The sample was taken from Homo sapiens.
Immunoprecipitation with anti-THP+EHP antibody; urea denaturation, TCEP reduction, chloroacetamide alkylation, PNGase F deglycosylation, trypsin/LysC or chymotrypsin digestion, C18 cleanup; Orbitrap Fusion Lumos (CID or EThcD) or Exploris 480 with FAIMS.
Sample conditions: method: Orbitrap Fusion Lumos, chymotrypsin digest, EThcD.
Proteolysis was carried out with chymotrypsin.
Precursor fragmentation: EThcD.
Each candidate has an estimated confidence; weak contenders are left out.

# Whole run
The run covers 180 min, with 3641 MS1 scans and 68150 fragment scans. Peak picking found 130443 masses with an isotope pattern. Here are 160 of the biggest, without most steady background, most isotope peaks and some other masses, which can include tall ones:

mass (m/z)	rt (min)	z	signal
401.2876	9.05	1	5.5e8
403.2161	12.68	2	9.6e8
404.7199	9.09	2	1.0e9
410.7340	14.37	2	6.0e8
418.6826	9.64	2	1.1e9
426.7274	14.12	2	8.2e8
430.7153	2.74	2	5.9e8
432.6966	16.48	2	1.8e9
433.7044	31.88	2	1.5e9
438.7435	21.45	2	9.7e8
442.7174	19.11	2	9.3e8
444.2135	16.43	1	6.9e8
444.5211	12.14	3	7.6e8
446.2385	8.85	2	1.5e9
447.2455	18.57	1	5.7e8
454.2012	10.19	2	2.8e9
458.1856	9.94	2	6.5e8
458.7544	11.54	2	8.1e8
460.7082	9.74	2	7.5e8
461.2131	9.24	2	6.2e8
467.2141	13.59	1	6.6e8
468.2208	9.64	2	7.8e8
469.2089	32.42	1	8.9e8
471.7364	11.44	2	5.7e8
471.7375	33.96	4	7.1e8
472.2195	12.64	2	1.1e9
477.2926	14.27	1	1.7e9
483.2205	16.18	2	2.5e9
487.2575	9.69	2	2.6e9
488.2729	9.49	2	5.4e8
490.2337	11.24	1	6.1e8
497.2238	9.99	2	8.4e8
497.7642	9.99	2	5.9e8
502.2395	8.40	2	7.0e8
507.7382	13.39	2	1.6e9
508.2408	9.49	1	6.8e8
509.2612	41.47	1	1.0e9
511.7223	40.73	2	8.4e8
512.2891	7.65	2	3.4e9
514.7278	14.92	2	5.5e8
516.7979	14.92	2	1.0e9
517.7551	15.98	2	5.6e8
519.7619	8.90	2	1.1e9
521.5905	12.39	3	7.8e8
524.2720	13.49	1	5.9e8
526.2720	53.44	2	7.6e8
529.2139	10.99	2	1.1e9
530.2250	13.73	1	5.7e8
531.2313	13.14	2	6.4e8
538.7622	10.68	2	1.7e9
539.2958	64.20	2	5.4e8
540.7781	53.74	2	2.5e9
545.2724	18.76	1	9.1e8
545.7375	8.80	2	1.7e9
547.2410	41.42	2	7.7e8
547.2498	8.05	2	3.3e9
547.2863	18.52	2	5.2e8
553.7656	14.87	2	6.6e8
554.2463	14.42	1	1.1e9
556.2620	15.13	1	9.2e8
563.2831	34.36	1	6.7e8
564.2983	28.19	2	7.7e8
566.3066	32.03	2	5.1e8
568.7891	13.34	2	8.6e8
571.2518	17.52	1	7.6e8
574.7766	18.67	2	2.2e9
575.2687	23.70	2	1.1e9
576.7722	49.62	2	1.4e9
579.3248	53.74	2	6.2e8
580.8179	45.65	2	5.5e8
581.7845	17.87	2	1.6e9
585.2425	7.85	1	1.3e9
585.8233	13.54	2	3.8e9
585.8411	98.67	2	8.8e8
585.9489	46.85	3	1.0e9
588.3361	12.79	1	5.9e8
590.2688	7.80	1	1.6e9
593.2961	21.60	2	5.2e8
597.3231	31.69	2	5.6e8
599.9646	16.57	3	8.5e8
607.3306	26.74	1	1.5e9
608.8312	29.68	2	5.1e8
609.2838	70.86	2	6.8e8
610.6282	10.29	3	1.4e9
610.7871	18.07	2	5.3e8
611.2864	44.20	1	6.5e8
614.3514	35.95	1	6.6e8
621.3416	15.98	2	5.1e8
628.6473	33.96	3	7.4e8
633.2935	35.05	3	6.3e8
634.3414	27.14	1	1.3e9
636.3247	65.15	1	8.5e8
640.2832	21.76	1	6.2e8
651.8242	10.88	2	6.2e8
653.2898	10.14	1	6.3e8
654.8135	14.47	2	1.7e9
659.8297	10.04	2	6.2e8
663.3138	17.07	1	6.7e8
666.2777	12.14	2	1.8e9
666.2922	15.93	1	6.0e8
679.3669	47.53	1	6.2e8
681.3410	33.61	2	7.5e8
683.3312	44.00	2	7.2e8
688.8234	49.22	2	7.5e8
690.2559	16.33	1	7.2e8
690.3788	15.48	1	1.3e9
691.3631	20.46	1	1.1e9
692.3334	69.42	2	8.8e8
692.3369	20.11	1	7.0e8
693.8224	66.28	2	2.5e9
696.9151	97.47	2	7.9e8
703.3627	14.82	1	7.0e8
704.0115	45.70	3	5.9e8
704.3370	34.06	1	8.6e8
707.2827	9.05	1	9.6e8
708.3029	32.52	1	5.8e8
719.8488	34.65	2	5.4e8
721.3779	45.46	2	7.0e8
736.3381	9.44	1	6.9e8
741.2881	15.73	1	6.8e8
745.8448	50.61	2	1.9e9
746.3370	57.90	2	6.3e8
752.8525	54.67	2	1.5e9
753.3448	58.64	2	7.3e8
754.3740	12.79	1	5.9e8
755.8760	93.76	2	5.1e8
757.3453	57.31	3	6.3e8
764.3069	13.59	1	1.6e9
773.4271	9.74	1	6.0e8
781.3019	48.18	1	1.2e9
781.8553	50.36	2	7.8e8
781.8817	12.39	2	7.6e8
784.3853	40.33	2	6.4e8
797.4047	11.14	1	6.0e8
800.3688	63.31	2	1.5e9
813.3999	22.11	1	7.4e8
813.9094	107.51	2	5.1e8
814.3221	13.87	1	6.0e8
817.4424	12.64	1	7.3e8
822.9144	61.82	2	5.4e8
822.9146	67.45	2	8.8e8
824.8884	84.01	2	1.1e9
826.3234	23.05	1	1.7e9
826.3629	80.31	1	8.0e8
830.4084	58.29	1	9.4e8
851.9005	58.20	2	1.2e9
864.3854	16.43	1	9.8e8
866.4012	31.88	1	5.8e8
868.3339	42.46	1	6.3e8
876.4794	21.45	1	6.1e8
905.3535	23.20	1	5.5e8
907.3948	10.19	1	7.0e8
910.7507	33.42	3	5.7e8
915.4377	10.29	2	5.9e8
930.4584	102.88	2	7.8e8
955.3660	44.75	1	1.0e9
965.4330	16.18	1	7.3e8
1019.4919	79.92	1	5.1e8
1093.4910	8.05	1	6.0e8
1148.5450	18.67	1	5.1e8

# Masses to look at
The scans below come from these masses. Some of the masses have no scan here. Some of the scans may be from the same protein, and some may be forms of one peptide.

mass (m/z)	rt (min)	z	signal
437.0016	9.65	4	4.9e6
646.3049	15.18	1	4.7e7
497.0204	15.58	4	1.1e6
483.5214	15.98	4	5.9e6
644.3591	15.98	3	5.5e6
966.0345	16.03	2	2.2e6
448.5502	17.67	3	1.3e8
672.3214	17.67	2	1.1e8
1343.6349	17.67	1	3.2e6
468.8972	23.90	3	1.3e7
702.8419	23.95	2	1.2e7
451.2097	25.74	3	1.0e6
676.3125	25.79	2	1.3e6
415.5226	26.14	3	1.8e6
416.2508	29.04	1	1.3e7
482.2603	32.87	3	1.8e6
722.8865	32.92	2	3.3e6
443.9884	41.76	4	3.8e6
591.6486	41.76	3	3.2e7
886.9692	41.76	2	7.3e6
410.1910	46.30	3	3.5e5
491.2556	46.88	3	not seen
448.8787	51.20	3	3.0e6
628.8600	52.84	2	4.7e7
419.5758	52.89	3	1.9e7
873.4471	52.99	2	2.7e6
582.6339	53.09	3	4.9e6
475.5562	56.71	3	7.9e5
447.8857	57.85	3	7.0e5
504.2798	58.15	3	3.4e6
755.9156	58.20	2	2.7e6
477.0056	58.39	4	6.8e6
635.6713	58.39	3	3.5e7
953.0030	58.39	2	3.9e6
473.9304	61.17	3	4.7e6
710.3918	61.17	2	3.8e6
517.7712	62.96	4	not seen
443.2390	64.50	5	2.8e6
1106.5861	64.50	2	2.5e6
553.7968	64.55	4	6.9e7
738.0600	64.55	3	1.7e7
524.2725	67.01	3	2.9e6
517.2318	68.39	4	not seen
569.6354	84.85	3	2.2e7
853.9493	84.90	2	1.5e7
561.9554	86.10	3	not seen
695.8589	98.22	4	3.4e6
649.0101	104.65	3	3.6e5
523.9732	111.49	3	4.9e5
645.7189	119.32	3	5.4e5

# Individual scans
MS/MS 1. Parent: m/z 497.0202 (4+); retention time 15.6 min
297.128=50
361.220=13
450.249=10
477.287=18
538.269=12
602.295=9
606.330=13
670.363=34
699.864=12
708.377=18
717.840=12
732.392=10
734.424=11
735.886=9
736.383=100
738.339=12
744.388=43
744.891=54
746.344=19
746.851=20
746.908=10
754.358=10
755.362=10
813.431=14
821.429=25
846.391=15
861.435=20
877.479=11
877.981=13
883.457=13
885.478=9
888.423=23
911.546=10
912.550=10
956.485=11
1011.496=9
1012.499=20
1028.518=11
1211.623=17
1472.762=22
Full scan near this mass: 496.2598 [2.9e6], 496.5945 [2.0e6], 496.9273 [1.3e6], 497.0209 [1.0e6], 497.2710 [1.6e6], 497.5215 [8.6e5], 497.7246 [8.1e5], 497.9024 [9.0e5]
Labelled peaks:
c7	861.435
z14^2	813.431
z15^2+i	877.981
c3	361.220
c9^2	538.269
z15^2	877.479
z8	911.546
z8+H	912.550
c6	732.392
Assignment: NTKHHPEDVEPALRKTL
Assignment confidence: 0.90
Protein: Aldo-keto reductase family 1 member A1 (AKR1A1, P14550)

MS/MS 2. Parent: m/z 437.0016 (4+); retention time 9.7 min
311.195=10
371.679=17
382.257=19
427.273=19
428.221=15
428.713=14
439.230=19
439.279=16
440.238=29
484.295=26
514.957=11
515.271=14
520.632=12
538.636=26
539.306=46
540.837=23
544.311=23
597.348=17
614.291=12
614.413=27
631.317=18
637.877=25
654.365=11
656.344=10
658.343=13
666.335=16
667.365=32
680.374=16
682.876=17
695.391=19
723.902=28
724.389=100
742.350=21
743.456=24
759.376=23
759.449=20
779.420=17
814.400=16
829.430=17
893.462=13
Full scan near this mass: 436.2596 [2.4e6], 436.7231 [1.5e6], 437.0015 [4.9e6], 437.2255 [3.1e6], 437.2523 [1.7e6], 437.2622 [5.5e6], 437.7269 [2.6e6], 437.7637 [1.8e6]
Labelled peaks:
c14^2	723.902
b16^3	538.636
c9^2	484.295
c12^2	637.877
c16^3	544.311
c10^2	540.837
c13^2	695.391
c3	382.257
c8^2	427.273
c6	597.348
z8	779.420
z14^2	682.876
z7	666.335
c4	439.279
z9	893.462
c15^3	520.632
z13^2	654.365
b15^3	514.957
Assignment: KVHGTGKKNLHGDGIAL
Assignment confidence: 0.99
Protein: Vesicular integral-membrane protein VIP36 (LMAN2, Q12907)

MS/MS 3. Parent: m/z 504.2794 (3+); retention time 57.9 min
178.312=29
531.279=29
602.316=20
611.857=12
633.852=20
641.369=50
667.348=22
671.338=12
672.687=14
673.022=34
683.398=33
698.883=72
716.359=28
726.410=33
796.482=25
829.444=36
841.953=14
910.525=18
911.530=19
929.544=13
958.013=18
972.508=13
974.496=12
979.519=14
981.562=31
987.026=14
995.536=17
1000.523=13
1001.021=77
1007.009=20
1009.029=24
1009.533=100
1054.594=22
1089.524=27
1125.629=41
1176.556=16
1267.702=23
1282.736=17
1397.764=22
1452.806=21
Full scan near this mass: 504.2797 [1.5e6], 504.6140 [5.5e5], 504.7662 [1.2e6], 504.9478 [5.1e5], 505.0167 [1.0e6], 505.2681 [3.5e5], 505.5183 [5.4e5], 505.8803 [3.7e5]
Labelled peaks:
c13^2	698.883
c12^2	641.369
c11	1125.629
c8	829.444
z6	683.398
z9	981.562
c5	531.279
c7	716.359
z7	796.482
z12+H	1267.702
y10	1054.594
c6	602.316
z12^2	633.852
z8+H	911.530
z8	910.525
Assignment: LDDIGANLKPARDL
Assignment confidence: 0.99
Protein: Bifunctional epoxide hydrolase 2 (EPHX2, P34913)

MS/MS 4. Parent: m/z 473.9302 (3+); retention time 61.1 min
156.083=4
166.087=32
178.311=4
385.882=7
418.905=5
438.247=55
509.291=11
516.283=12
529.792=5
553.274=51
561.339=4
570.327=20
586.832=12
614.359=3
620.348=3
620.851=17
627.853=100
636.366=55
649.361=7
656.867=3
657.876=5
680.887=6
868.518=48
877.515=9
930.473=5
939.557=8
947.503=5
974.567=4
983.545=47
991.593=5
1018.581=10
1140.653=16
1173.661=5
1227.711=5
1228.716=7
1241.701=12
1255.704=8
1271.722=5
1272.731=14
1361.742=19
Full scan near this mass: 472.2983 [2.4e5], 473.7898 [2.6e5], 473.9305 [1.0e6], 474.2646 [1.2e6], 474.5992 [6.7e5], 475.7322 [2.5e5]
Labelled peaks:
b11^2	627.853
c3	438.247
c11^2	636.366
c4	553.274
z8	868.518
z9	983.545
y1	166.087
z10^2	570.327
z11^2	620.851
z10+H	1140.653
y5	516.283
z11+H	1241.701
c10^2	586.832
c8	1018.581
c11	1271.722
b9^2	529.792
y11-NH3^2	620.348
Assignment: YTRDRLVPGPVF
Assignment confidence: 0.99
Protein: Vesicular integral-membrane protein VIP36 (LMAN2, Q12907)

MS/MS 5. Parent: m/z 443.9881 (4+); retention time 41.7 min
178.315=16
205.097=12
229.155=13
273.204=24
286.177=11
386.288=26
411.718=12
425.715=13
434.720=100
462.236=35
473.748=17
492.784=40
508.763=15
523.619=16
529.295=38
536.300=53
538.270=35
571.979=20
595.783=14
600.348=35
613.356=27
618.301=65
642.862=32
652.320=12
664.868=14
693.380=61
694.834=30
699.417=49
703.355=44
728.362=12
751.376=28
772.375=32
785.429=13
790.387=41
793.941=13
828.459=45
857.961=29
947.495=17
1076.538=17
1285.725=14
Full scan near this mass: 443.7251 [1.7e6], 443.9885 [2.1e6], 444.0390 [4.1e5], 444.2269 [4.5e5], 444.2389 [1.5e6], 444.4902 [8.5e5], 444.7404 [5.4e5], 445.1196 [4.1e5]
Labelled peaks:
c12^2	693.380
c9^2	536.300
c6	699.417
c7	828.459
z6	703.355
z7	790.387
c8^2	492.784
c14^3	529.295
y4	462.236
c10^2	600.348
z9^2	538.270
z12^2	694.834
z13^2	751.376
c3	386.288
c2	273.204
z8^2	473.748
z9+H	1076.538
z8+H	947.495
b14^3	523.619
z10^2	595.783
c11^2	664.868
y11^2	652.320
y1	205.097
Assignment: VRLTPDERSKEGSIW
Assignment confidence: 0.99
Protein: Vesicular integral-membrane protein VIP36 (LMAN2, Q12907)

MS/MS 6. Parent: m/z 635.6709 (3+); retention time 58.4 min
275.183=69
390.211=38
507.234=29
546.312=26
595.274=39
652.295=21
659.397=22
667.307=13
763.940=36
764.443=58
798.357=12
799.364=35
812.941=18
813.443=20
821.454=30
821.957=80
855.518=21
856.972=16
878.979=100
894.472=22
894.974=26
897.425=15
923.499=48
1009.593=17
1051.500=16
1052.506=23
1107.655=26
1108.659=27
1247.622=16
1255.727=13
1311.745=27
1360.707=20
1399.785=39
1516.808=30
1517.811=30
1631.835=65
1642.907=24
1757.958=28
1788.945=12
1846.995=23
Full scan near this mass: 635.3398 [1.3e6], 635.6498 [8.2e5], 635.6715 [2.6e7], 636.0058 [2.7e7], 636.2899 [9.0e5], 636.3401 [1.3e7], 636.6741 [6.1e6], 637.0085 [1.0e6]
Labelled peaks:
c16^2	878.979
c15^2	821.957
c2	275.183
z15	1631.835
c14^2	764.443
z5+H	595.274
c13	1399.785
c3	390.211
z7+H	799.364
z14+H	1517.811
z14	1516.808
z4	507.234
c12-H	1311.745
c10	1108.659
z16^2+i	894.974
c4	546.312
c10-H	1107.655
c15	1642.907
z10+H	1052.506
z16^2	894.472
c5	659.397
c7	855.518
z6+H	652.295
z13	1360.707
b15^2	813.443
c9	1009.593
z12	1247.622
z10	1051.500
z8	897.425
y6	667.307
c11	1255.727
z16+H	1788.945
z7	798.357
Assignment: TRDRLVPGPVFGSKDNF
Assignment confidence: 0.99
Protein: Vesicular integral-membrane protein VIP36 (LMAN2, Q12907)

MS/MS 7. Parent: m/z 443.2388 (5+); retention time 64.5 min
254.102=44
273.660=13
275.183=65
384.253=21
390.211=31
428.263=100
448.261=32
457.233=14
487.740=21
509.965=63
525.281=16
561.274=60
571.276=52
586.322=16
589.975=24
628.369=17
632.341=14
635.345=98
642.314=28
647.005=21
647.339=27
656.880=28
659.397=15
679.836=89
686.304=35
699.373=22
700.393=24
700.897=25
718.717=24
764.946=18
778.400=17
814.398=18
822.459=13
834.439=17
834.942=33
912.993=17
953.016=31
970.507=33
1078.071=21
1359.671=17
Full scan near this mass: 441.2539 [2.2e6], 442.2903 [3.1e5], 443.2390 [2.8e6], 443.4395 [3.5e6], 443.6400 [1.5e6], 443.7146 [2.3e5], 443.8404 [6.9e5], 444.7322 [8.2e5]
Compared with scan 6, this peptide measures about 307.17 Da heavier. Shared peaks include scan 6's c2, c3 and c5. Moved by the same mass: that scan's z4 to 814.398 (z7 here).
Labelled peaks:
c7^2	428.263
c17^3	635.345
z13^2	679.836
c2	275.183
c14^3	509.965
y10^2	561.274
z5	571.276
z6	686.304
z16^2+i	834.942
b8^2	448.261
c3	390.211
c12^2	656.880
z18^3+i	647.339
c13^2+i	700.897
c13^2	700.393
y9^2	487.740
z18^3	647.005
z7	814.398
z13+H	1359.671
c11^2	628.369
z16^2	834.439
c16^3	586.322
c5	659.397
z4	457.233
c4^2	273.660
Assignment: TRDRLVPGPVFGSKDNFHGL
Assignment confidence: 0.99
Protein: Vesicular integral-membrane protein VIP36 (LMAN2, Q12907)

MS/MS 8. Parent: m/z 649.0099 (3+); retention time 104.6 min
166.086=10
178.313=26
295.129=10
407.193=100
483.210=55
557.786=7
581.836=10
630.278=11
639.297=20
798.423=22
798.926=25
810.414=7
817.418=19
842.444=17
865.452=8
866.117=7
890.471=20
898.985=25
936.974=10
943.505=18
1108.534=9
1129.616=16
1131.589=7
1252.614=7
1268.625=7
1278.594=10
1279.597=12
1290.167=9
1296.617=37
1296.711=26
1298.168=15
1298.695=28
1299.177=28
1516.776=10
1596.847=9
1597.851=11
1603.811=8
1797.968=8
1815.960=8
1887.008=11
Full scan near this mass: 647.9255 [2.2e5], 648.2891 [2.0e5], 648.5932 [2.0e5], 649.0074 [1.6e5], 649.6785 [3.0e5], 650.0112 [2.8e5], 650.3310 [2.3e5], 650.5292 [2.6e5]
Labelled peaks:
c16^2	898.985
c14^2	798.926
b16^2	890.471
c7	817.418
c15^2	842.444
z10	1129.616
c14+i	1597.851
y1	166.086
z13+H	1516.776
c14	1596.847
z14+H	1603.811
z16+H	1815.960
Assignment: NLVSDDRRQLLPDGSLF
Assignment confidence: 0.90
Protein: Neogenin (NEO1, Q92859)

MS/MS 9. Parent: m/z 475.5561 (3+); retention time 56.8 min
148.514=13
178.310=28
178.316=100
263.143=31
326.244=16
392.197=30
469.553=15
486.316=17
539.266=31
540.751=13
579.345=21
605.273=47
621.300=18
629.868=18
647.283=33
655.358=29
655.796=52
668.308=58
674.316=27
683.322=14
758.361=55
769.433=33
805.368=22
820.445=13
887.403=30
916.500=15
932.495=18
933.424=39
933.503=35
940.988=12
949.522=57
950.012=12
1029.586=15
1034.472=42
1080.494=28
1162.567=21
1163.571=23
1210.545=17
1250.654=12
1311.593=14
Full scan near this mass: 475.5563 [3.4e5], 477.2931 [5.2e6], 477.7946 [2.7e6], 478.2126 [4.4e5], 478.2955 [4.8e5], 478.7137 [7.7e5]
Labelled peaks:
c5	668.308
z6	758.361
c10^2	655.796
c9^2	605.273
z8	1034.472
c7	933.424
b10^2	647.283
c4	539.266
z7	887.403
c3	392.197
c8	1080.494
z9+H	1163.571
c6	805.368
z9	1162.567
z5	621.300
prec-H2O^3	469.553
c8^2	540.751
Assignment: MDKFEHQFETL
Assignment confidence: 0.99
Protein: Charged multivesicular body protein 1b (CHMP1B, Q7LBR1)

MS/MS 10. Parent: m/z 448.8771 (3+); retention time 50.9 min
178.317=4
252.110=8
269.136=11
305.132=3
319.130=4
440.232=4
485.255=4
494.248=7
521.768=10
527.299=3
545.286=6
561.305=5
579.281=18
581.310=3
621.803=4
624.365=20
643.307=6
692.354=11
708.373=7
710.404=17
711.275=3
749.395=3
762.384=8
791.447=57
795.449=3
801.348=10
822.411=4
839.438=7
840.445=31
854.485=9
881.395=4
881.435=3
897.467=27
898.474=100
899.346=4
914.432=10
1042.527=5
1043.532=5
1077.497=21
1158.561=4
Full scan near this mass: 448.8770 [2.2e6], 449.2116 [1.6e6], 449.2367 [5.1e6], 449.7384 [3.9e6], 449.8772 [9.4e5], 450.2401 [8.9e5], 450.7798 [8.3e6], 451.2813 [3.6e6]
Labelled peaks:
z8	1077.497
c9^2	579.281
c2	269.136
z5	692.354
c8^2	521.768
c6	801.348
c7	914.432
b2	252.110
c4	494.248
y5	708.373
z4	545.286
c8+i	1043.532
c8	1042.527
y4	561.305
b5^2	319.130
Assignment: NHQPC(cam)FLKDW
Assignment confidence: 0.99
Protein: Vesicular integral-membrane protein VIP36 (LMAN2, Q12907)

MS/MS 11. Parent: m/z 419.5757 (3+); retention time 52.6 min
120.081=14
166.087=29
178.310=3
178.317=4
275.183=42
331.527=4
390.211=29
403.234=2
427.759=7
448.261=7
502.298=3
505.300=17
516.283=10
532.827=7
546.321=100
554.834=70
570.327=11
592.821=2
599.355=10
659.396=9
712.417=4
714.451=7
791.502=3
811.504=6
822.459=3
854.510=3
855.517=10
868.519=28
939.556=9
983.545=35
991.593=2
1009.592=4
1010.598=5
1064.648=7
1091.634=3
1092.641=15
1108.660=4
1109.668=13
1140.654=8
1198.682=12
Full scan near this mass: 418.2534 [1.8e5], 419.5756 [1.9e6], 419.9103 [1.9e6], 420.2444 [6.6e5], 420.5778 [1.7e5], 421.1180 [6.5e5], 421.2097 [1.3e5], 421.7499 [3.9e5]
Against scan 4, this peptide measures about 163.06 Da lighter. The peaks in common include scan 4's y1, y5, z8, z9 and z10^2. Moved by the same mass, divided by the ion's charge: that scan's b9^2 to 448.261 (b8^2 here), c3 to 275.183 (c2 here), c4 to 390.211 (c3 here), c8 to 855.517 (c7 here), c10^2 to 505.300 (c9^2 here).
Labelled peaks:
c10^2	554.834
c2	275.183
z9	983.545
y1	166.087
c3	390.211
z8	868.519
c9^2	505.300
imm. F	120.081
z10^2	570.327
y5	516.283
c7	855.517
c5	659.396
z10+H	1140.654
b8^2	448.261
c10	1108.660
c9	1009.592
z7	712.417
b10	1091.634
c7-H	854.510
Assignment: TRDRLVPGPVF
Assignment confidence: 0.99
Protein: Vesicular integral-membrane protein VIP36 (LMAN2, Q12907)

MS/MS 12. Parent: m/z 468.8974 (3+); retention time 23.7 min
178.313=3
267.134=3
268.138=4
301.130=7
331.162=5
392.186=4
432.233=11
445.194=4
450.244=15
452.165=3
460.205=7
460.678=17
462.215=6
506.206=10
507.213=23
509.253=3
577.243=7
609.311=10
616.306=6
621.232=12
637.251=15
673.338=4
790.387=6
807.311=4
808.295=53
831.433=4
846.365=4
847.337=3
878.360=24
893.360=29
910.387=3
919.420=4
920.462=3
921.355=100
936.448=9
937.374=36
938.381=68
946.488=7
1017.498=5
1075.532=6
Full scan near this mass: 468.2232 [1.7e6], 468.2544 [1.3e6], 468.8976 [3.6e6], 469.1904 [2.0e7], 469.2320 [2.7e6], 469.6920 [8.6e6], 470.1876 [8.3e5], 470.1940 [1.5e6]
Compared with scan 5, this peptide measures about 368.25 Da lighter. Recurring here: scan 5's z7. Shifted by that mass, divided by the ion's charge: scan 5's c6 to 331.162 (c3 here), c7 to 460.205 (c4 here), c12^2 to 509.253 (c9^2 here).
Labelled peaks:
c11^2	609.311
c4	460.205
z8	946.488
c5	616.306
z7	790.387
z9	1075.532
c9	1017.498
c3	331.162
c7	831.433
c9^2	509.253
Assignment: TPDERSKEGSIW
Assignment confidence: 0.90
Protein: Vesicular integral-membrane protein VIP36 (LMAN2, Q12907)

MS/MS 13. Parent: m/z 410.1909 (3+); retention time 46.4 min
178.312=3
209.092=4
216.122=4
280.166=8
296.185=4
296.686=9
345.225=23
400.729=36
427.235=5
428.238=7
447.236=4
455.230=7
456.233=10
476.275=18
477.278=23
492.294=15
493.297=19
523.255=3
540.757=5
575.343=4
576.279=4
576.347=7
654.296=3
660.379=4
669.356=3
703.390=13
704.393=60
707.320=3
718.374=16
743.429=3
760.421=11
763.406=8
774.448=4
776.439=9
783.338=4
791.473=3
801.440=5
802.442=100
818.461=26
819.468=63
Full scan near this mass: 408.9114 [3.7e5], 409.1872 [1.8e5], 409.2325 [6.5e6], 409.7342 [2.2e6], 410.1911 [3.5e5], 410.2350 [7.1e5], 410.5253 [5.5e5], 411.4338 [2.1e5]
Labelled peaks:
c8^2	540.757
z6	783.338
c3	447.236
c4	576.279
c5	707.320
z5	654.296
z4	523.255
Assignment: KDWEMHVHF
Assignment confidence: 0.90
Protein: Vesicular integral-membrane protein VIP36 (LMAN2, Q12907)

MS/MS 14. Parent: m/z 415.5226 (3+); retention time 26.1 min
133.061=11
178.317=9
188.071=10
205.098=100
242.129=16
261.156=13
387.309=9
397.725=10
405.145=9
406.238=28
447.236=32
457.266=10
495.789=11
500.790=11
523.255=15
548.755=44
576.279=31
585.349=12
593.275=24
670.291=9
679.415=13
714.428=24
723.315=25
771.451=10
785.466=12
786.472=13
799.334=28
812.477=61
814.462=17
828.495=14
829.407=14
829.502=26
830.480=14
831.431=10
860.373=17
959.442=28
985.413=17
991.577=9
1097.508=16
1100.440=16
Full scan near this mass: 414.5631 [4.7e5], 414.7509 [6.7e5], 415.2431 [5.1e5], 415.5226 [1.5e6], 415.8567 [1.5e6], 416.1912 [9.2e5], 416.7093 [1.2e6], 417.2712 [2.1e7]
Against scan 13, this peptide measures about 16.00 Da heavier. The peaks in common include scan 13's c3, c4 and z4. Shifted by that mass, divided by the ion's charge: scan 13's c5 to 723.315, c8^2 to 548.755, z5 to 670.291, z6 to 799.334.
Labelled peaks:
c8^2	548.755
c3	447.236
c4	576.279
z6	799.334
c7	959.442
c5	723.315
c6	860.373
z7	985.413
z8	1100.440
z4	523.255
c2	261.156
z5	670.291
Assignment: KDWEM(ox)HVHF
Assignment confidence: 0.99
Protein: Vesicular integral-membrane protein VIP36 (LMAN2, Q12907)

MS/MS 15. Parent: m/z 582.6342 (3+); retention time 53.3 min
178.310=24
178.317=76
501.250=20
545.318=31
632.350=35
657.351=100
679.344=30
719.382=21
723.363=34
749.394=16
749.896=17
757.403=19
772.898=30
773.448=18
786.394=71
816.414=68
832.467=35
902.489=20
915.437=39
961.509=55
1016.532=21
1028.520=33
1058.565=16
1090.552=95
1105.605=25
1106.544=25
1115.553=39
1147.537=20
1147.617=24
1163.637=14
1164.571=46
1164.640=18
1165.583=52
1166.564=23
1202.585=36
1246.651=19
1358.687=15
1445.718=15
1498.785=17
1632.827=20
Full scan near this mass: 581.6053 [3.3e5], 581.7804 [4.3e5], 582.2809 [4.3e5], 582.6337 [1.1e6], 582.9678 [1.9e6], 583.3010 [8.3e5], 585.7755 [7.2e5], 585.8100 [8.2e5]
Labelled peaks:
c6	657.351
z10	1090.552
c7	786.394
c15^2	816.414
z9	961.509
c8	915.437
c10	1115.553
c11	1202.585
z6	632.350
z8	832.467
c13^2	723.363
c9	1028.520
z5	545.318
c14^2	772.898
z7	719.382
c5	501.250
y14^2	757.403
z11	1246.651
z14^2+i	749.896
z14+H	1498.785
z14^2	749.394
c13	1445.718
c12	1358.687
Assignment: TMGPPREELSSRSVSL
Assignment confidence: 0.99

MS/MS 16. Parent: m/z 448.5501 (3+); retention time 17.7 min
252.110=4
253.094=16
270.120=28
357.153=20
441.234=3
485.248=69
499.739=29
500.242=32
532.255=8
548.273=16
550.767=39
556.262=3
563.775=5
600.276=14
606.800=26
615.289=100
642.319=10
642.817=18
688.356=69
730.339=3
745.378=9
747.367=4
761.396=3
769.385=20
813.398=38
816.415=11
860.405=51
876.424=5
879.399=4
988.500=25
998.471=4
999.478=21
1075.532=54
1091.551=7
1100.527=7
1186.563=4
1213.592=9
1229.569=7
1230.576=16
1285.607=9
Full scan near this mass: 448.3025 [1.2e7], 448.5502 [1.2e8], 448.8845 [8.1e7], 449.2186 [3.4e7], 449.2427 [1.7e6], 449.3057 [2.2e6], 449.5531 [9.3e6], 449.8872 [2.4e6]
Labelled peaks:
c10^2	615.289
c4	485.248
z5	688.356
z9	1075.532
z7	860.405
c9^2	550.767
c7	813.398
c8^2	500.242
c2	270.120
z10^2	606.800
z8	988.500
c8	999.478
c3	357.153
y4	548.273
b2	253.094
c5	600.276
z10+H	1213.592
z6	745.378
z4	532.255
c9	1100.527
c10	1229.569
y9	1091.551
y7	876.424
c8-H	998.471
y6	761.396
Assignment: DHSKDGRWTEL
Assignment confidence: 0.99
Protein: Vesicular integral-membrane protein VIP36 (LMAN2, Q12907)

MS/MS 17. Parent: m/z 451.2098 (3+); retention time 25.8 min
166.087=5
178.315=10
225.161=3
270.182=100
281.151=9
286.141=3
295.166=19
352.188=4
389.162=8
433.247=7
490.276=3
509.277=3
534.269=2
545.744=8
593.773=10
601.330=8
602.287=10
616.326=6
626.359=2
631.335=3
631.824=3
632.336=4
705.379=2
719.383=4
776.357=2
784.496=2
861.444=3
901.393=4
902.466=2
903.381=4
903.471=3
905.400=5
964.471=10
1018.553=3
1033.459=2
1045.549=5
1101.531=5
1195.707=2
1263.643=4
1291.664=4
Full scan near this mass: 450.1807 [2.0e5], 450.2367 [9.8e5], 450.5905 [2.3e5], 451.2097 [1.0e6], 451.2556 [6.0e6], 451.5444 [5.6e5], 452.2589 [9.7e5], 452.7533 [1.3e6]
Labelled peaks:
c11^2	602.287
b11^2	593.773
z9	964.471
c10^2	545.744
c3	389.162
c5	616.326
c7	905.400
y1	166.087
z10	1101.531
c9	1033.459
c6	776.357
Assignment: SM(ox)HKVC(cam)EAGGLF
Assignment confidence: 0.99
Protein: Bifunctional epoxide hydrolase 2 (EPHX2, P34913)

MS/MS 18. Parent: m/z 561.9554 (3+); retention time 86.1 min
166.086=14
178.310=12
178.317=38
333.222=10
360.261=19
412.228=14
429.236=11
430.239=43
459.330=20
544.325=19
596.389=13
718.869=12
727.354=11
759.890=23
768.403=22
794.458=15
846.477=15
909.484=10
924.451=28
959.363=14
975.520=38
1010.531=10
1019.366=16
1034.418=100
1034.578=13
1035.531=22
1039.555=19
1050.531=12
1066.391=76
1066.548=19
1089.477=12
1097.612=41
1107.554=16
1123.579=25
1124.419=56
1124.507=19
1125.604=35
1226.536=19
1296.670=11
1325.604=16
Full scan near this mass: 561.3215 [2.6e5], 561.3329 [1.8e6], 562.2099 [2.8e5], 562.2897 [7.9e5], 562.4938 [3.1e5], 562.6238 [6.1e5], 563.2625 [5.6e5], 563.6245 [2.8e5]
Labelled peaks:
b13^2	759.890
c13^2	768.403
c4	459.330
c9	1039.555
c3	360.261
z10	1226.536
z11	1325.604
y1	166.086
c5	596.389
c12^2	718.869
z9	1089.477
z12^2	727.354
Assignment: TIKVHDVNDNWPVF
Assignment confidence: 0.99
Protein: Cadherin-5 (CDH5, P33151)

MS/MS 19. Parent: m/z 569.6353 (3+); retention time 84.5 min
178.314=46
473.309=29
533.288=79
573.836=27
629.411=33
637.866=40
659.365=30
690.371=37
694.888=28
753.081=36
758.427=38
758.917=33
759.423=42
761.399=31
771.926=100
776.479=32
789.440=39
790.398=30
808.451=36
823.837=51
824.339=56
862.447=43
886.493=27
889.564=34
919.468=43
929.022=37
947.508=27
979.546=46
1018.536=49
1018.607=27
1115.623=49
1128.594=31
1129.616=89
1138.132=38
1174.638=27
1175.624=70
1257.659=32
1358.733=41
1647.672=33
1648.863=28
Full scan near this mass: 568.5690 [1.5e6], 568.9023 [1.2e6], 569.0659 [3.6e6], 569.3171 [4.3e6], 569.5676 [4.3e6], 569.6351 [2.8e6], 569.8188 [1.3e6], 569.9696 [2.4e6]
Labelled peaks:
c14^2	771.926
c4	533.288
z11	1175.624
c9	1018.536
c8	919.468
c7	862.447
z7	789.440
z6	690.371
c6	761.399
c10	1174.638
z9	947.508
Assignment: KNC(cam)IDITGVRLPTGY
Assignment confidence: 0.99
Protein: Vesicular integral-membrane protein VIP36 (LMAN2, Q12907)

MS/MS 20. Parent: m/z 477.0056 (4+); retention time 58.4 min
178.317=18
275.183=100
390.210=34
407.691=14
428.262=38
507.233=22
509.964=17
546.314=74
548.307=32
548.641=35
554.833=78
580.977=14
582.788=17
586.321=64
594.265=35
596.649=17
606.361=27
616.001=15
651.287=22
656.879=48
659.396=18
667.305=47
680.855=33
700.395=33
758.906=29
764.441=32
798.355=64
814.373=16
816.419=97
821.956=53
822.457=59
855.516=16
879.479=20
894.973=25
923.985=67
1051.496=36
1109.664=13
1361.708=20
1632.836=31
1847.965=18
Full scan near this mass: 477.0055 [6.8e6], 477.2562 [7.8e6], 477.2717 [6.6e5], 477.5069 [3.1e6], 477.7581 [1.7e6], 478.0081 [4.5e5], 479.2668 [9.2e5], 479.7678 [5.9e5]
Same neutral mass as scan 6, in a different charge state and at about the same time. Shared peaks include scan 6's c5, c7, c14^2, c15^2, y6, z4, z7 and z10.
Labelled peaks:
c2	275.183
z15^2	816.419
c10^2	554.833
c4	546.314
z7	798.355
c16^3	586.321
c15^2+i	822.457
c15^2	821.956
c12^2	656.879
y6	667.305
c7^2	428.262
z10	1051.496
z5	594.265
c15^3+i	548.641
c3	390.210
c13^2	700.395
z13^2	680.855
c14^2	764.441
c15^3	548.307
z15+H	1632.836
z14^2	758.906
z6	651.287
z4	507.233
z13+H	1361.708
c5	659.396
y11^2	582.788
z16^3	596.649
c14^3	509.964
c7	855.516
y7	814.373
y7^2	407.691
Assignment: TRDRLVPGPVFGSKDNF
Assignment confidence: 0.99
Protein: Vesicular integral-membrane protein VIP36 (LMAN2, Q12907)

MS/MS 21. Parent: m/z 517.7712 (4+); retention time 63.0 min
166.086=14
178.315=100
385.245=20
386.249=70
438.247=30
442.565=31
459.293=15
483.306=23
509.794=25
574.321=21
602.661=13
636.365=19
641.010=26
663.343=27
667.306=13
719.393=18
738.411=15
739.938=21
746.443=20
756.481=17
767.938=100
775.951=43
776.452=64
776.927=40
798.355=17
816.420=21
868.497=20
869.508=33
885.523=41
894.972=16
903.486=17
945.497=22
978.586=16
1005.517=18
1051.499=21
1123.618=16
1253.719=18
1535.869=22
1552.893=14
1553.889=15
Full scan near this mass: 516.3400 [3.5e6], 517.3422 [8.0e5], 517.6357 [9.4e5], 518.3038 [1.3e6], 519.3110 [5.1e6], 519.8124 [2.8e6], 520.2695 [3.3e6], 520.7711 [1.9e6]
Relative to scan 20, the neutral mass is about 163.06 Da heavier. Shared peaks include scan 20's y6, z7, z10 and z15^2. Moved by the same mass, divided by the ion's charge: that scan's c2 to 438.247 (c3 here), c7^2 to 509.794 (c8^2 here), c10^2 to 636.365 (c11^2 here), c12^2 to 738.411 (c13^2 here), c15^2 to 903.486 (c16^2 here).
Labelled peaks:
c3	438.247
c8^2	509.794
z15^2	816.420
z10	1051.499
c11^2	636.365
c16^2	903.486
z7	798.355
b16^2	894.972
c13^2	738.411
y1	166.086
y6	667.306
c16^3	602.661
Assignment: YTRDRLVPGPVFGSKDNF
Assignment confidence: 0.90
Protein: Vesicular integral-membrane protein VIP36 (LMAN2, Q12907)

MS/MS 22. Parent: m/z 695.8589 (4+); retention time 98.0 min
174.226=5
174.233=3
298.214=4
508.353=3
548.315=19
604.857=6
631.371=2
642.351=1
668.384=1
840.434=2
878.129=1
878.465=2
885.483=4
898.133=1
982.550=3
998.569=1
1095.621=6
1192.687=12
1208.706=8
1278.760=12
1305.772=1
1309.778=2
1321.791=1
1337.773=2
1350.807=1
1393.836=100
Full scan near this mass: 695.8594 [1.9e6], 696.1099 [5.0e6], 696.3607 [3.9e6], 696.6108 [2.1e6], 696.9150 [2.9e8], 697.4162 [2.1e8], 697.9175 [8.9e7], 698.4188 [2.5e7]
Labelled peaks:
c25^3+i	878.465
c24^3	840.434
c25^3	878.129
z12^2	642.351
Assignment: GNEPEIGEALKEDVGPGKAVPREELF
Assignment confidence: 0.60
Protein: Aldo-keto reductase family 1 member A1 (AKR1A1, P14550), if the peptide is right

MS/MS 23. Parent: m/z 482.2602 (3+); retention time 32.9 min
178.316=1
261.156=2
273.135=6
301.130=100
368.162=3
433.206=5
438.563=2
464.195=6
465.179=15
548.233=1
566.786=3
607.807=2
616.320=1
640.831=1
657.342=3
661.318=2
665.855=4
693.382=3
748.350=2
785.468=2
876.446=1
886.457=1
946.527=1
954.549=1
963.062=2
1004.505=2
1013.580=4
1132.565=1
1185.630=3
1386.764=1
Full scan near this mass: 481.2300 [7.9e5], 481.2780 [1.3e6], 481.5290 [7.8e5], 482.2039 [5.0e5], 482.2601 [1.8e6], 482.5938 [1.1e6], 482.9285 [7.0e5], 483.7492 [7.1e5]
Labelled peaks:
c4	433.206
c12^2	665.855
z9	1013.580
z11	1185.630
c10^2	566.786
b12^2	657.342
c2	261.156
c9	1004.505
c6	661.318
c7	748.350
b11^2	607.807
z7	785.468
c10	1132.565
c11^2	616.320
c8	876.446
c5	548.233
Assignment: KDDGDISKQQVVL
Assignment confidence: 0.99
Protein: Glycoprotein integral membrane protein 1 (GINM1, Q9NU53)

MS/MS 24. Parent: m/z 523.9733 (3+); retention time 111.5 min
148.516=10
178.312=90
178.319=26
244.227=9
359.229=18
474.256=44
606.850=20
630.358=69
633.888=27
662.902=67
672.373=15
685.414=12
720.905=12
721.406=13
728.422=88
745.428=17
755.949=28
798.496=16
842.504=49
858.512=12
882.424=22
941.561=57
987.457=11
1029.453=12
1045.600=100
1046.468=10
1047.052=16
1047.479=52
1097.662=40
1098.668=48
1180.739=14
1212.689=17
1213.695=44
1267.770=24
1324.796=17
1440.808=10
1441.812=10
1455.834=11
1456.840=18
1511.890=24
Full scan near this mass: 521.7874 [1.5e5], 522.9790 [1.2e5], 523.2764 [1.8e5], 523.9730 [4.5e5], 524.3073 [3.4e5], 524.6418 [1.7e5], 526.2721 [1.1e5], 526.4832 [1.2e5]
Labelled peaks:
c13^2	728.422
c5	630.358
c12^2	662.902
z9	941.561
c7	842.504
z10+H	1098.668
c4	474.256
z11+H	1213.695
z10	1097.662
c11	1267.770
z11^2	606.850
c3	359.229
c13+i	1456.840
z11	1212.689
c12	1324.796
y7	745.428
y12^2	672.373
c10	1180.739
z13^2+i	721.406
z13^2	720.905
y8	858.512
c13	1455.834
z13+H	1441.812
z13	1440.808
Assignment: LLDDRVIKLPSGML
Assignment confidence: 0.99
Protein: Neogenin (NEO1, Q92859)

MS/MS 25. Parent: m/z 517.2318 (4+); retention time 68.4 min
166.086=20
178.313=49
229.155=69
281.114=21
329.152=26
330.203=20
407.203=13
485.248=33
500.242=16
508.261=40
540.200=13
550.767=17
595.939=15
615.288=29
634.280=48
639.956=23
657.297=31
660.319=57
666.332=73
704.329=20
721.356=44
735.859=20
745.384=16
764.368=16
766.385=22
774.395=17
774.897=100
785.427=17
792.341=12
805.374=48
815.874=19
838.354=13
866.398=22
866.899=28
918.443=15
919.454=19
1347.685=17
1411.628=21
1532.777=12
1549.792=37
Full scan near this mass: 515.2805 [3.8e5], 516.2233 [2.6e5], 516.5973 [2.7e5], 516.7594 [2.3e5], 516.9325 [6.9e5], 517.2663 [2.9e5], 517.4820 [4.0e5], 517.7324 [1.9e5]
Compared with scan 16, the neutral mass is about 722.27 Da heavier. The peaks in common include that scan's c4, c8^2, c9^2 and c10^2.
Labelled peaks:
b17^3	634.280
c4	485.248
c6	657.297
c10^2	615.288
c15^2+i	866.899
c6^2	329.152
c17^3	639.956
c15^2	866.398
y2	281.114
z12+H	1411.628
y1	166.086
c13^2	735.859
c14^2	815.874
c9^2	550.767
c8^2	500.242
b16^3	595.939
c7^2	407.203
z8	838.354
Assignment: DHSKDGRWTELAGC(cam)TADF
Assignment confidence: 0.99
Protein: Vesicular integral-membrane protein VIP36 (LMAN2, Q12907)

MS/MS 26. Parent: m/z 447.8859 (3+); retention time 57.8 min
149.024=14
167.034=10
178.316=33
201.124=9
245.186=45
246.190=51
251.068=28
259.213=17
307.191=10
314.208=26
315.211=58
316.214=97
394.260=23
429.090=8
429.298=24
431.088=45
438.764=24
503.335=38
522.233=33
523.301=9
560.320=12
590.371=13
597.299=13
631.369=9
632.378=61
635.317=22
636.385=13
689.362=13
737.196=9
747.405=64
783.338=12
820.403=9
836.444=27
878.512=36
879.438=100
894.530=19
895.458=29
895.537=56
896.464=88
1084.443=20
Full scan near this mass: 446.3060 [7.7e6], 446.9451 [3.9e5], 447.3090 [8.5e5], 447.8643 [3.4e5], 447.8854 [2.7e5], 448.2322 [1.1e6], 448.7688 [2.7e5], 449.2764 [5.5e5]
Compared with scan 13, this peptide measures about 113.09 Da heavier. Recurring here: that scan's z6. Shifted by that mass, divided by the ion's charge: scan 13's c3 to 560.320 (c4 here), c4 to 689.362 (c5 here), c5 to 820.403 (c6 here), c8^2 to 597.299 (c9^2 here).
Labelled peaks:
z8	1084.443
c2	259.213
c5	689.362
c9^2	597.299
z6	783.338
c4	560.320
c6	820.403
Assignment: LKDWEMHVHF
Assignment confidence: 0.90
Protein: Vesicular integral-membrane protein VIP36 (LMAN2, Q12907)

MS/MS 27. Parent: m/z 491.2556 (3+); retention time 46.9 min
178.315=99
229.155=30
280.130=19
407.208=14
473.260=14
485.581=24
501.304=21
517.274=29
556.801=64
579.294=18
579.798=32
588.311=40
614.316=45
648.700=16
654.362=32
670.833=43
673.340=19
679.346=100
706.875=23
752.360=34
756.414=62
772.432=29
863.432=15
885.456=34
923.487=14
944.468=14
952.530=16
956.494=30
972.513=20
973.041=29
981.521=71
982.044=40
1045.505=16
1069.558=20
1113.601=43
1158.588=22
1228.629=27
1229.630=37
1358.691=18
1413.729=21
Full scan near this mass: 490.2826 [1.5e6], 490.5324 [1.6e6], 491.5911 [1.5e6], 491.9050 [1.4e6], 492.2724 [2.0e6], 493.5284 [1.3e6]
Labelled peaks:
c12^2	679.346
z10^2	556.801
z7	756.414
z11^2	614.316
b12^2	670.833
z10+H	1113.601
c5	588.311
c11	1229.630
z8	885.456
c10^2	579.798
z9	956.494
y7	772.432
c4	517.274
z11+H	1228.629
prec-NH3^3	485.581
c10	1158.588
y5	501.304
y9	972.513
c9	1045.505
Assignment: LDDRAERDGLAQL
Assignment confidence: 0.99
Protein: Bifunctional epoxide hydrolase 2 (EPHX2, P34913)

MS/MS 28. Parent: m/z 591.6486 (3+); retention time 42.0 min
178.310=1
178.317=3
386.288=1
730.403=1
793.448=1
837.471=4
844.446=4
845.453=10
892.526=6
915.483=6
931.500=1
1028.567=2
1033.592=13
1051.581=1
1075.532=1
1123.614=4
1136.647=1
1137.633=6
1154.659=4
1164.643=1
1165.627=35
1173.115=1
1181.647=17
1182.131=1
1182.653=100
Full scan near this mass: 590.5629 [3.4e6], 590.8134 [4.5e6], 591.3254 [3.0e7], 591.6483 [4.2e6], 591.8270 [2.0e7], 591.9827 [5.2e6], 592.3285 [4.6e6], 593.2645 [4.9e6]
Labelled peaks:
b10	1182.653
b10-NH3	1165.627
a10	1154.659
c14^2	793.448
b10-H2O	1164.643
z9	1075.532
c3	386.288
Assignment: VRLTPDERSKEGSIW
Assignment confidence: 0.75
Protein: Vesicular integral-membrane protein VIP36 (LMAN2, Q12907), if the peptide is right

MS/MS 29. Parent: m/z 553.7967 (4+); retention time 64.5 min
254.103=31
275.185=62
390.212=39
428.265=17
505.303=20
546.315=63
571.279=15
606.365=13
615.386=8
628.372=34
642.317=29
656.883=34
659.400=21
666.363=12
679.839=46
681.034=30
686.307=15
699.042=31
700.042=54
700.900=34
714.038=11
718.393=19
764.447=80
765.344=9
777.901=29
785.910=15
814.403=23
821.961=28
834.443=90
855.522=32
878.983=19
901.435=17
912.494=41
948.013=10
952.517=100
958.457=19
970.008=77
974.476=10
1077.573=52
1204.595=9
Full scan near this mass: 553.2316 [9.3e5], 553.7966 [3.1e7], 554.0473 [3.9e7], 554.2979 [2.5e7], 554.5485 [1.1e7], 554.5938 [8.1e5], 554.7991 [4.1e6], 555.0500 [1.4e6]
Same neutral mass as scan 7, in a different charge state and at about the same time. The peaks in common include that scan's c7^2, c11^2, c12^2, z5, z6, z7, z13^2 and z16^2.
Labelled peaks:
c17^2	952.517
z16^2	834.443
c14^2	764.447
z18^2	970.008
c4	546.315
c2	275.185
c19^3	700.042
z13^2	679.839
z17^2	912.494
c3	390.212
c11^2	628.372
c12^2	656.883
c7	855.522
z19^3	699.042
c18^3	681.034
z15^2	777.901
c15^2	821.961
z7	814.403
c5	659.400
c9^2	505.303
z9	958.457
c16^2	878.983
c7^2	428.265
z8	901.435
z6	686.307
z5	571.279
y15^2	785.910
y9	974.476
z11	1204.595
Assignment: TRDRLVPGPVFGSKDNFHGL
Assignment confidence: 0.99
Protein: Vesicular integral-membrane protein VIP36 (LMAN2, Q12907)

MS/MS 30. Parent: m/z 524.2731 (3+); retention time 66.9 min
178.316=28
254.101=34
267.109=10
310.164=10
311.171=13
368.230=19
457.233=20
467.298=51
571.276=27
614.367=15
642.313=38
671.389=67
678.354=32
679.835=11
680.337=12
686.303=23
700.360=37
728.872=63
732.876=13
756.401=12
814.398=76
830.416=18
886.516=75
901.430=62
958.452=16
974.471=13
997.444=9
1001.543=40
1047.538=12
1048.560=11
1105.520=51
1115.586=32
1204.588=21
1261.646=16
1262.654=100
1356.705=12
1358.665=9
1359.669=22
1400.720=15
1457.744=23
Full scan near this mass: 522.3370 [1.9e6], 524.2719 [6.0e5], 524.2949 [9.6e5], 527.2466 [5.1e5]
Against scan 7, this peptide measures about 641.36 Da lighter. The peaks in common include scan 7's z4, z5, z6, z7 and z13^2.
Labelled peaks:
c12	1262.654
z7	814.398
c9	886.516
c7	671.389
c14^2	728.872
z8	901.430
z10	1105.520
c5	467.298
c10	1001.543
c13^2	700.360
c11	1115.586
z5	571.276
z6	686.303
z13+H	1359.669
z11	1204.588
z4	457.233
c4	368.230
y7	830.416
z9	958.452
c12-H	1261.646
c6	614.367
z3+H	311.171
y9	974.471
z13^2+i	680.337
z13^2	679.835
z3	310.164
z13	1358.665
Assignment: VPGPVFGSKDNFHGL
Assignment confidence: 0.99
Protein: Vesicular integral-membrane protein VIP36 (LMAN2, Q12907)

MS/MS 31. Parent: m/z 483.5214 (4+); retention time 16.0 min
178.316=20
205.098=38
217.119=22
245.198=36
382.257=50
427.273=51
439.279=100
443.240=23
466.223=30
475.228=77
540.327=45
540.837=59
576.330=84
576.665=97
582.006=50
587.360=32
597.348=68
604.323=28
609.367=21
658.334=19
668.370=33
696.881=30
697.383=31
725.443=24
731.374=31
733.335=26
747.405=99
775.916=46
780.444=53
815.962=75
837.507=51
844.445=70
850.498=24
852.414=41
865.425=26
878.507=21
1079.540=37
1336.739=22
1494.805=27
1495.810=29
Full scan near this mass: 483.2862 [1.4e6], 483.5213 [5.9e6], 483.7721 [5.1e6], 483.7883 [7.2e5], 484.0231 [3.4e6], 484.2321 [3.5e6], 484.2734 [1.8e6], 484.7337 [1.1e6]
Relative to scan 2, the neutral mass is about 186.08 Da heavier. Shared peaks include scan 2's c3, c4, c6, c8^2 and c10^2. Shifted by that mass, divided by the ion's charge: scan 2's z7 to 852.414 (z8 here), z9 to 1079.540 (z10 here), z13^2 to 747.405 (z14^2 here), z14^2 to 775.916 (z15^2 here).
Labelled peaks:
c4	439.279
z14^2	747.405
b17^3+i	576.665
b17^3	576.330
c16^2	815.962
z16^2	844.445
c6	597.348
c10^2	540.837
c15^2	780.444
c8^2	427.273
c3	382.257
c17^3	582.006
z15^2	775.916
c5	540.327
z8	852.414
y1	205.098
z10	1079.540
c2	245.198
z12^2	668.370
y7	731.374
z13^2+i	697.383
z13^2	696.881
z14+H+i	1495.810
z11^2	604.323
z14+H	1494.805
c7	725.443
z12+H	1336.739
c11^2	609.367
z6	658.334
Assignment: KVHGTGKKNLHGDGIALW
Assignment confidence: 0.99
Protein: Vesicular integral-membrane protein VIP36 (LMAN2, Q12907)

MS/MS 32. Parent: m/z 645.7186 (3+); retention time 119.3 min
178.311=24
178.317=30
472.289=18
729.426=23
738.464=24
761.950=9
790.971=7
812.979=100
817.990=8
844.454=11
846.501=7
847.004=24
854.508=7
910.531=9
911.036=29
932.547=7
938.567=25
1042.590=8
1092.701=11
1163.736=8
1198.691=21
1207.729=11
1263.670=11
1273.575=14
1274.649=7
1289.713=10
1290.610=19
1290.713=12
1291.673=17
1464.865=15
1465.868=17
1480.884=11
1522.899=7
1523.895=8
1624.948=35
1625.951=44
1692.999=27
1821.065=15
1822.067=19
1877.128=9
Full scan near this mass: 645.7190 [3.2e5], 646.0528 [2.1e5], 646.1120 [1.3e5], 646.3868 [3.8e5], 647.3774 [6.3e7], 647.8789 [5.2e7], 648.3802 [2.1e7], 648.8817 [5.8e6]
Labelled peaks:
c16^2	812.979
c16+i	1625.951
c16	1624.948
c18^2	911.036
z17+H	1692.999
z7	738.464
c8	729.426
c12	1198.691
c18+i	1822.067
c5	472.289
z14+H	1465.868
z14	1464.865
c18	1821.065
y14	1480.884
c9	844.454
z10	1092.701
z11	1207.729
z18^2	910.531
z15+H+i	1523.895
z16^2	817.990
c11	1042.590
z17^2	846.501
z15+H	1522.899
y17^2	854.508
Assignment: VQGLGVASDVVRKVAQVPL
Assignment confidence: 0.99
Protein: Glypican-1 (GPC1, P35052)

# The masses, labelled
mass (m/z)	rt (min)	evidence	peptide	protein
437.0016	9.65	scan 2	KVHGTGKKNLHGDGIAL	LMAN2
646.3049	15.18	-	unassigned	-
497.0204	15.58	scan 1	NTKHHPEDVEPALRKTL	AKR1A1
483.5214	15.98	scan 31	KVHGTGKKNLHGDGIALW	LMAN2
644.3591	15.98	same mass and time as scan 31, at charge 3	KVHGTGKKNLHGDGIALW	LMAN2
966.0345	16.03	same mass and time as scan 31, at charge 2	KVHGTGKKNLHGDGIALW	LMAN2
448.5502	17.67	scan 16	DHSKDGRWTEL	LMAN2
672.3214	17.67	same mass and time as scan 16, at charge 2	DHSKDGRWTEL	LMAN2
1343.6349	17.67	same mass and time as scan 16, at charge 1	DHSKDGRWTEL	LMAN2
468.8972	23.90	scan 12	TPDERSKEGSIW	LMAN2
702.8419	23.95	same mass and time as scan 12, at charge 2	TPDERSKEGSIW	LMAN2
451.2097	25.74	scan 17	SM(ox)HKVC(cam)EAGGLF	EPHX2
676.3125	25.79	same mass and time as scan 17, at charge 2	SM(ox)HKVC(cam)EAGGLF	EPHX2
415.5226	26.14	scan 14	KDWEM(ox)HVHF	LMAN2
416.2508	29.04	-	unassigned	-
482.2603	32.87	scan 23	KDDGDISKQQVVL	GINM1
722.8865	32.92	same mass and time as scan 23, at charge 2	KDDGDISKQQVVL	GINM1
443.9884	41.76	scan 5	VRLTPDERSKEGSIW	LMAN2
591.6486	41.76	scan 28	VRLTPDERSKEGSIW (uncertain)	LMAN2, if the peptide is right
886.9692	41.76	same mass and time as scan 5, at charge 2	VRLTPDERSKEGSIW	LMAN2
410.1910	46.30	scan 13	KDWEMHVHF	LMAN2
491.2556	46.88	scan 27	LDDRAERDGLAQL	EPHX2
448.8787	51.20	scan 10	NHQPC(cam)FLKDW	LMAN2
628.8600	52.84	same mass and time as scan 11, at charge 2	TRDRLVPGPVF	LMAN2
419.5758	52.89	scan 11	TRDRLVPGPVF	LMAN2
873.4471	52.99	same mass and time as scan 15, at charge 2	TMGPPREELSSRSVSL	-
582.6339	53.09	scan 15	TMGPPREELSSRSVSL	-
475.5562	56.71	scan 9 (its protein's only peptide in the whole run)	MDKFEHQFETL	CHMP1B (rests on one peptide)
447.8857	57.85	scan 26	LKDWEMHVHF	LMAN2
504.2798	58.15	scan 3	LDDIGANLKPARDL	EPHX2
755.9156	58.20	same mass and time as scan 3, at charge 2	LDDIGANLKPARDL	EPHX2
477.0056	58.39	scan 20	TRDRLVPGPVFGSKDNF	LMAN2
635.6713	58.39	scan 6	TRDRLVPGPVFGSKDNF	LMAN2
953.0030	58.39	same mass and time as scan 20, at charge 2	TRDRLVPGPVFGSKDNF	LMAN2
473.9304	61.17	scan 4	YTRDRLVPGPVF	LMAN2
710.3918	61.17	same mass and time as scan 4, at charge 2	YTRDRLVPGPVF	LMAN2
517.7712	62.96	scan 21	YTRDRLVPGPVFGSKDNF	LMAN2
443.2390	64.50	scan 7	TRDRLVPGPVFGSKDNFHGL	LMAN2
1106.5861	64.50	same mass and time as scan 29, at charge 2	TRDRLVPGPVFGSKDNFHGL	LMAN2
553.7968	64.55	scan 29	TRDRLVPGPVFGSKDNFHGL	LMAN2
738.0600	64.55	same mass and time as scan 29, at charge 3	TRDRLVPGPVFGSKDNFHGL	LMAN2
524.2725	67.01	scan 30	VPGPVFGSKDNFHGL	LMAN2
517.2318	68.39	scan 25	DHSKDGRWTELAGC(cam)TADF	LMAN2
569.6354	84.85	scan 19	KNC(cam)IDITGVRLPTGY	LMAN2
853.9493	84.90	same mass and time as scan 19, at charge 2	KNC(cam)IDITGVRLPTGY	LMAN2
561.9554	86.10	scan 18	TIKVHDVNDNWPVF	CDH5
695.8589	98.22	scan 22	GNEPEIGEALKEDVGPGKAVPREELF (uncertain)	AKR1A1, if the peptide is right
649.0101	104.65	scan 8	NLVSDDRRQLLPDGSLF	NEO1
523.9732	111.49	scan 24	LLDDRVIKLPSGML	NEO1
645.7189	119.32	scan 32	VQGLGVASDVVRKVAQVPL	GPC1

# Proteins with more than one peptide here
- Scans 2, 4, 5, 6, 7, 10, 11, 12, 13, 14, 16, 19, 20, 21, 25, 26, 29, 30 and 31: 16 peptides of Vesicular integral-membrane protein VIP36 (LMAN2, Q12907). These scans cover residues 88-157, 189-206 and 237-251 of its 356 residues. Scan 28 may belong here too.
- Scans 3, 17 and 27: 3 peptides of Bifunctional epoxide hydrolase 2 (EPHX2, P34913). These scans cover residues 127-139, 183-196 and 418-429 of its 555 residues.
- Scans 8 and 24: 2 peptides of Neogenin (NEO1, Q92859). These scans cover residues 94-110 and 193-206 of its 1461 residues.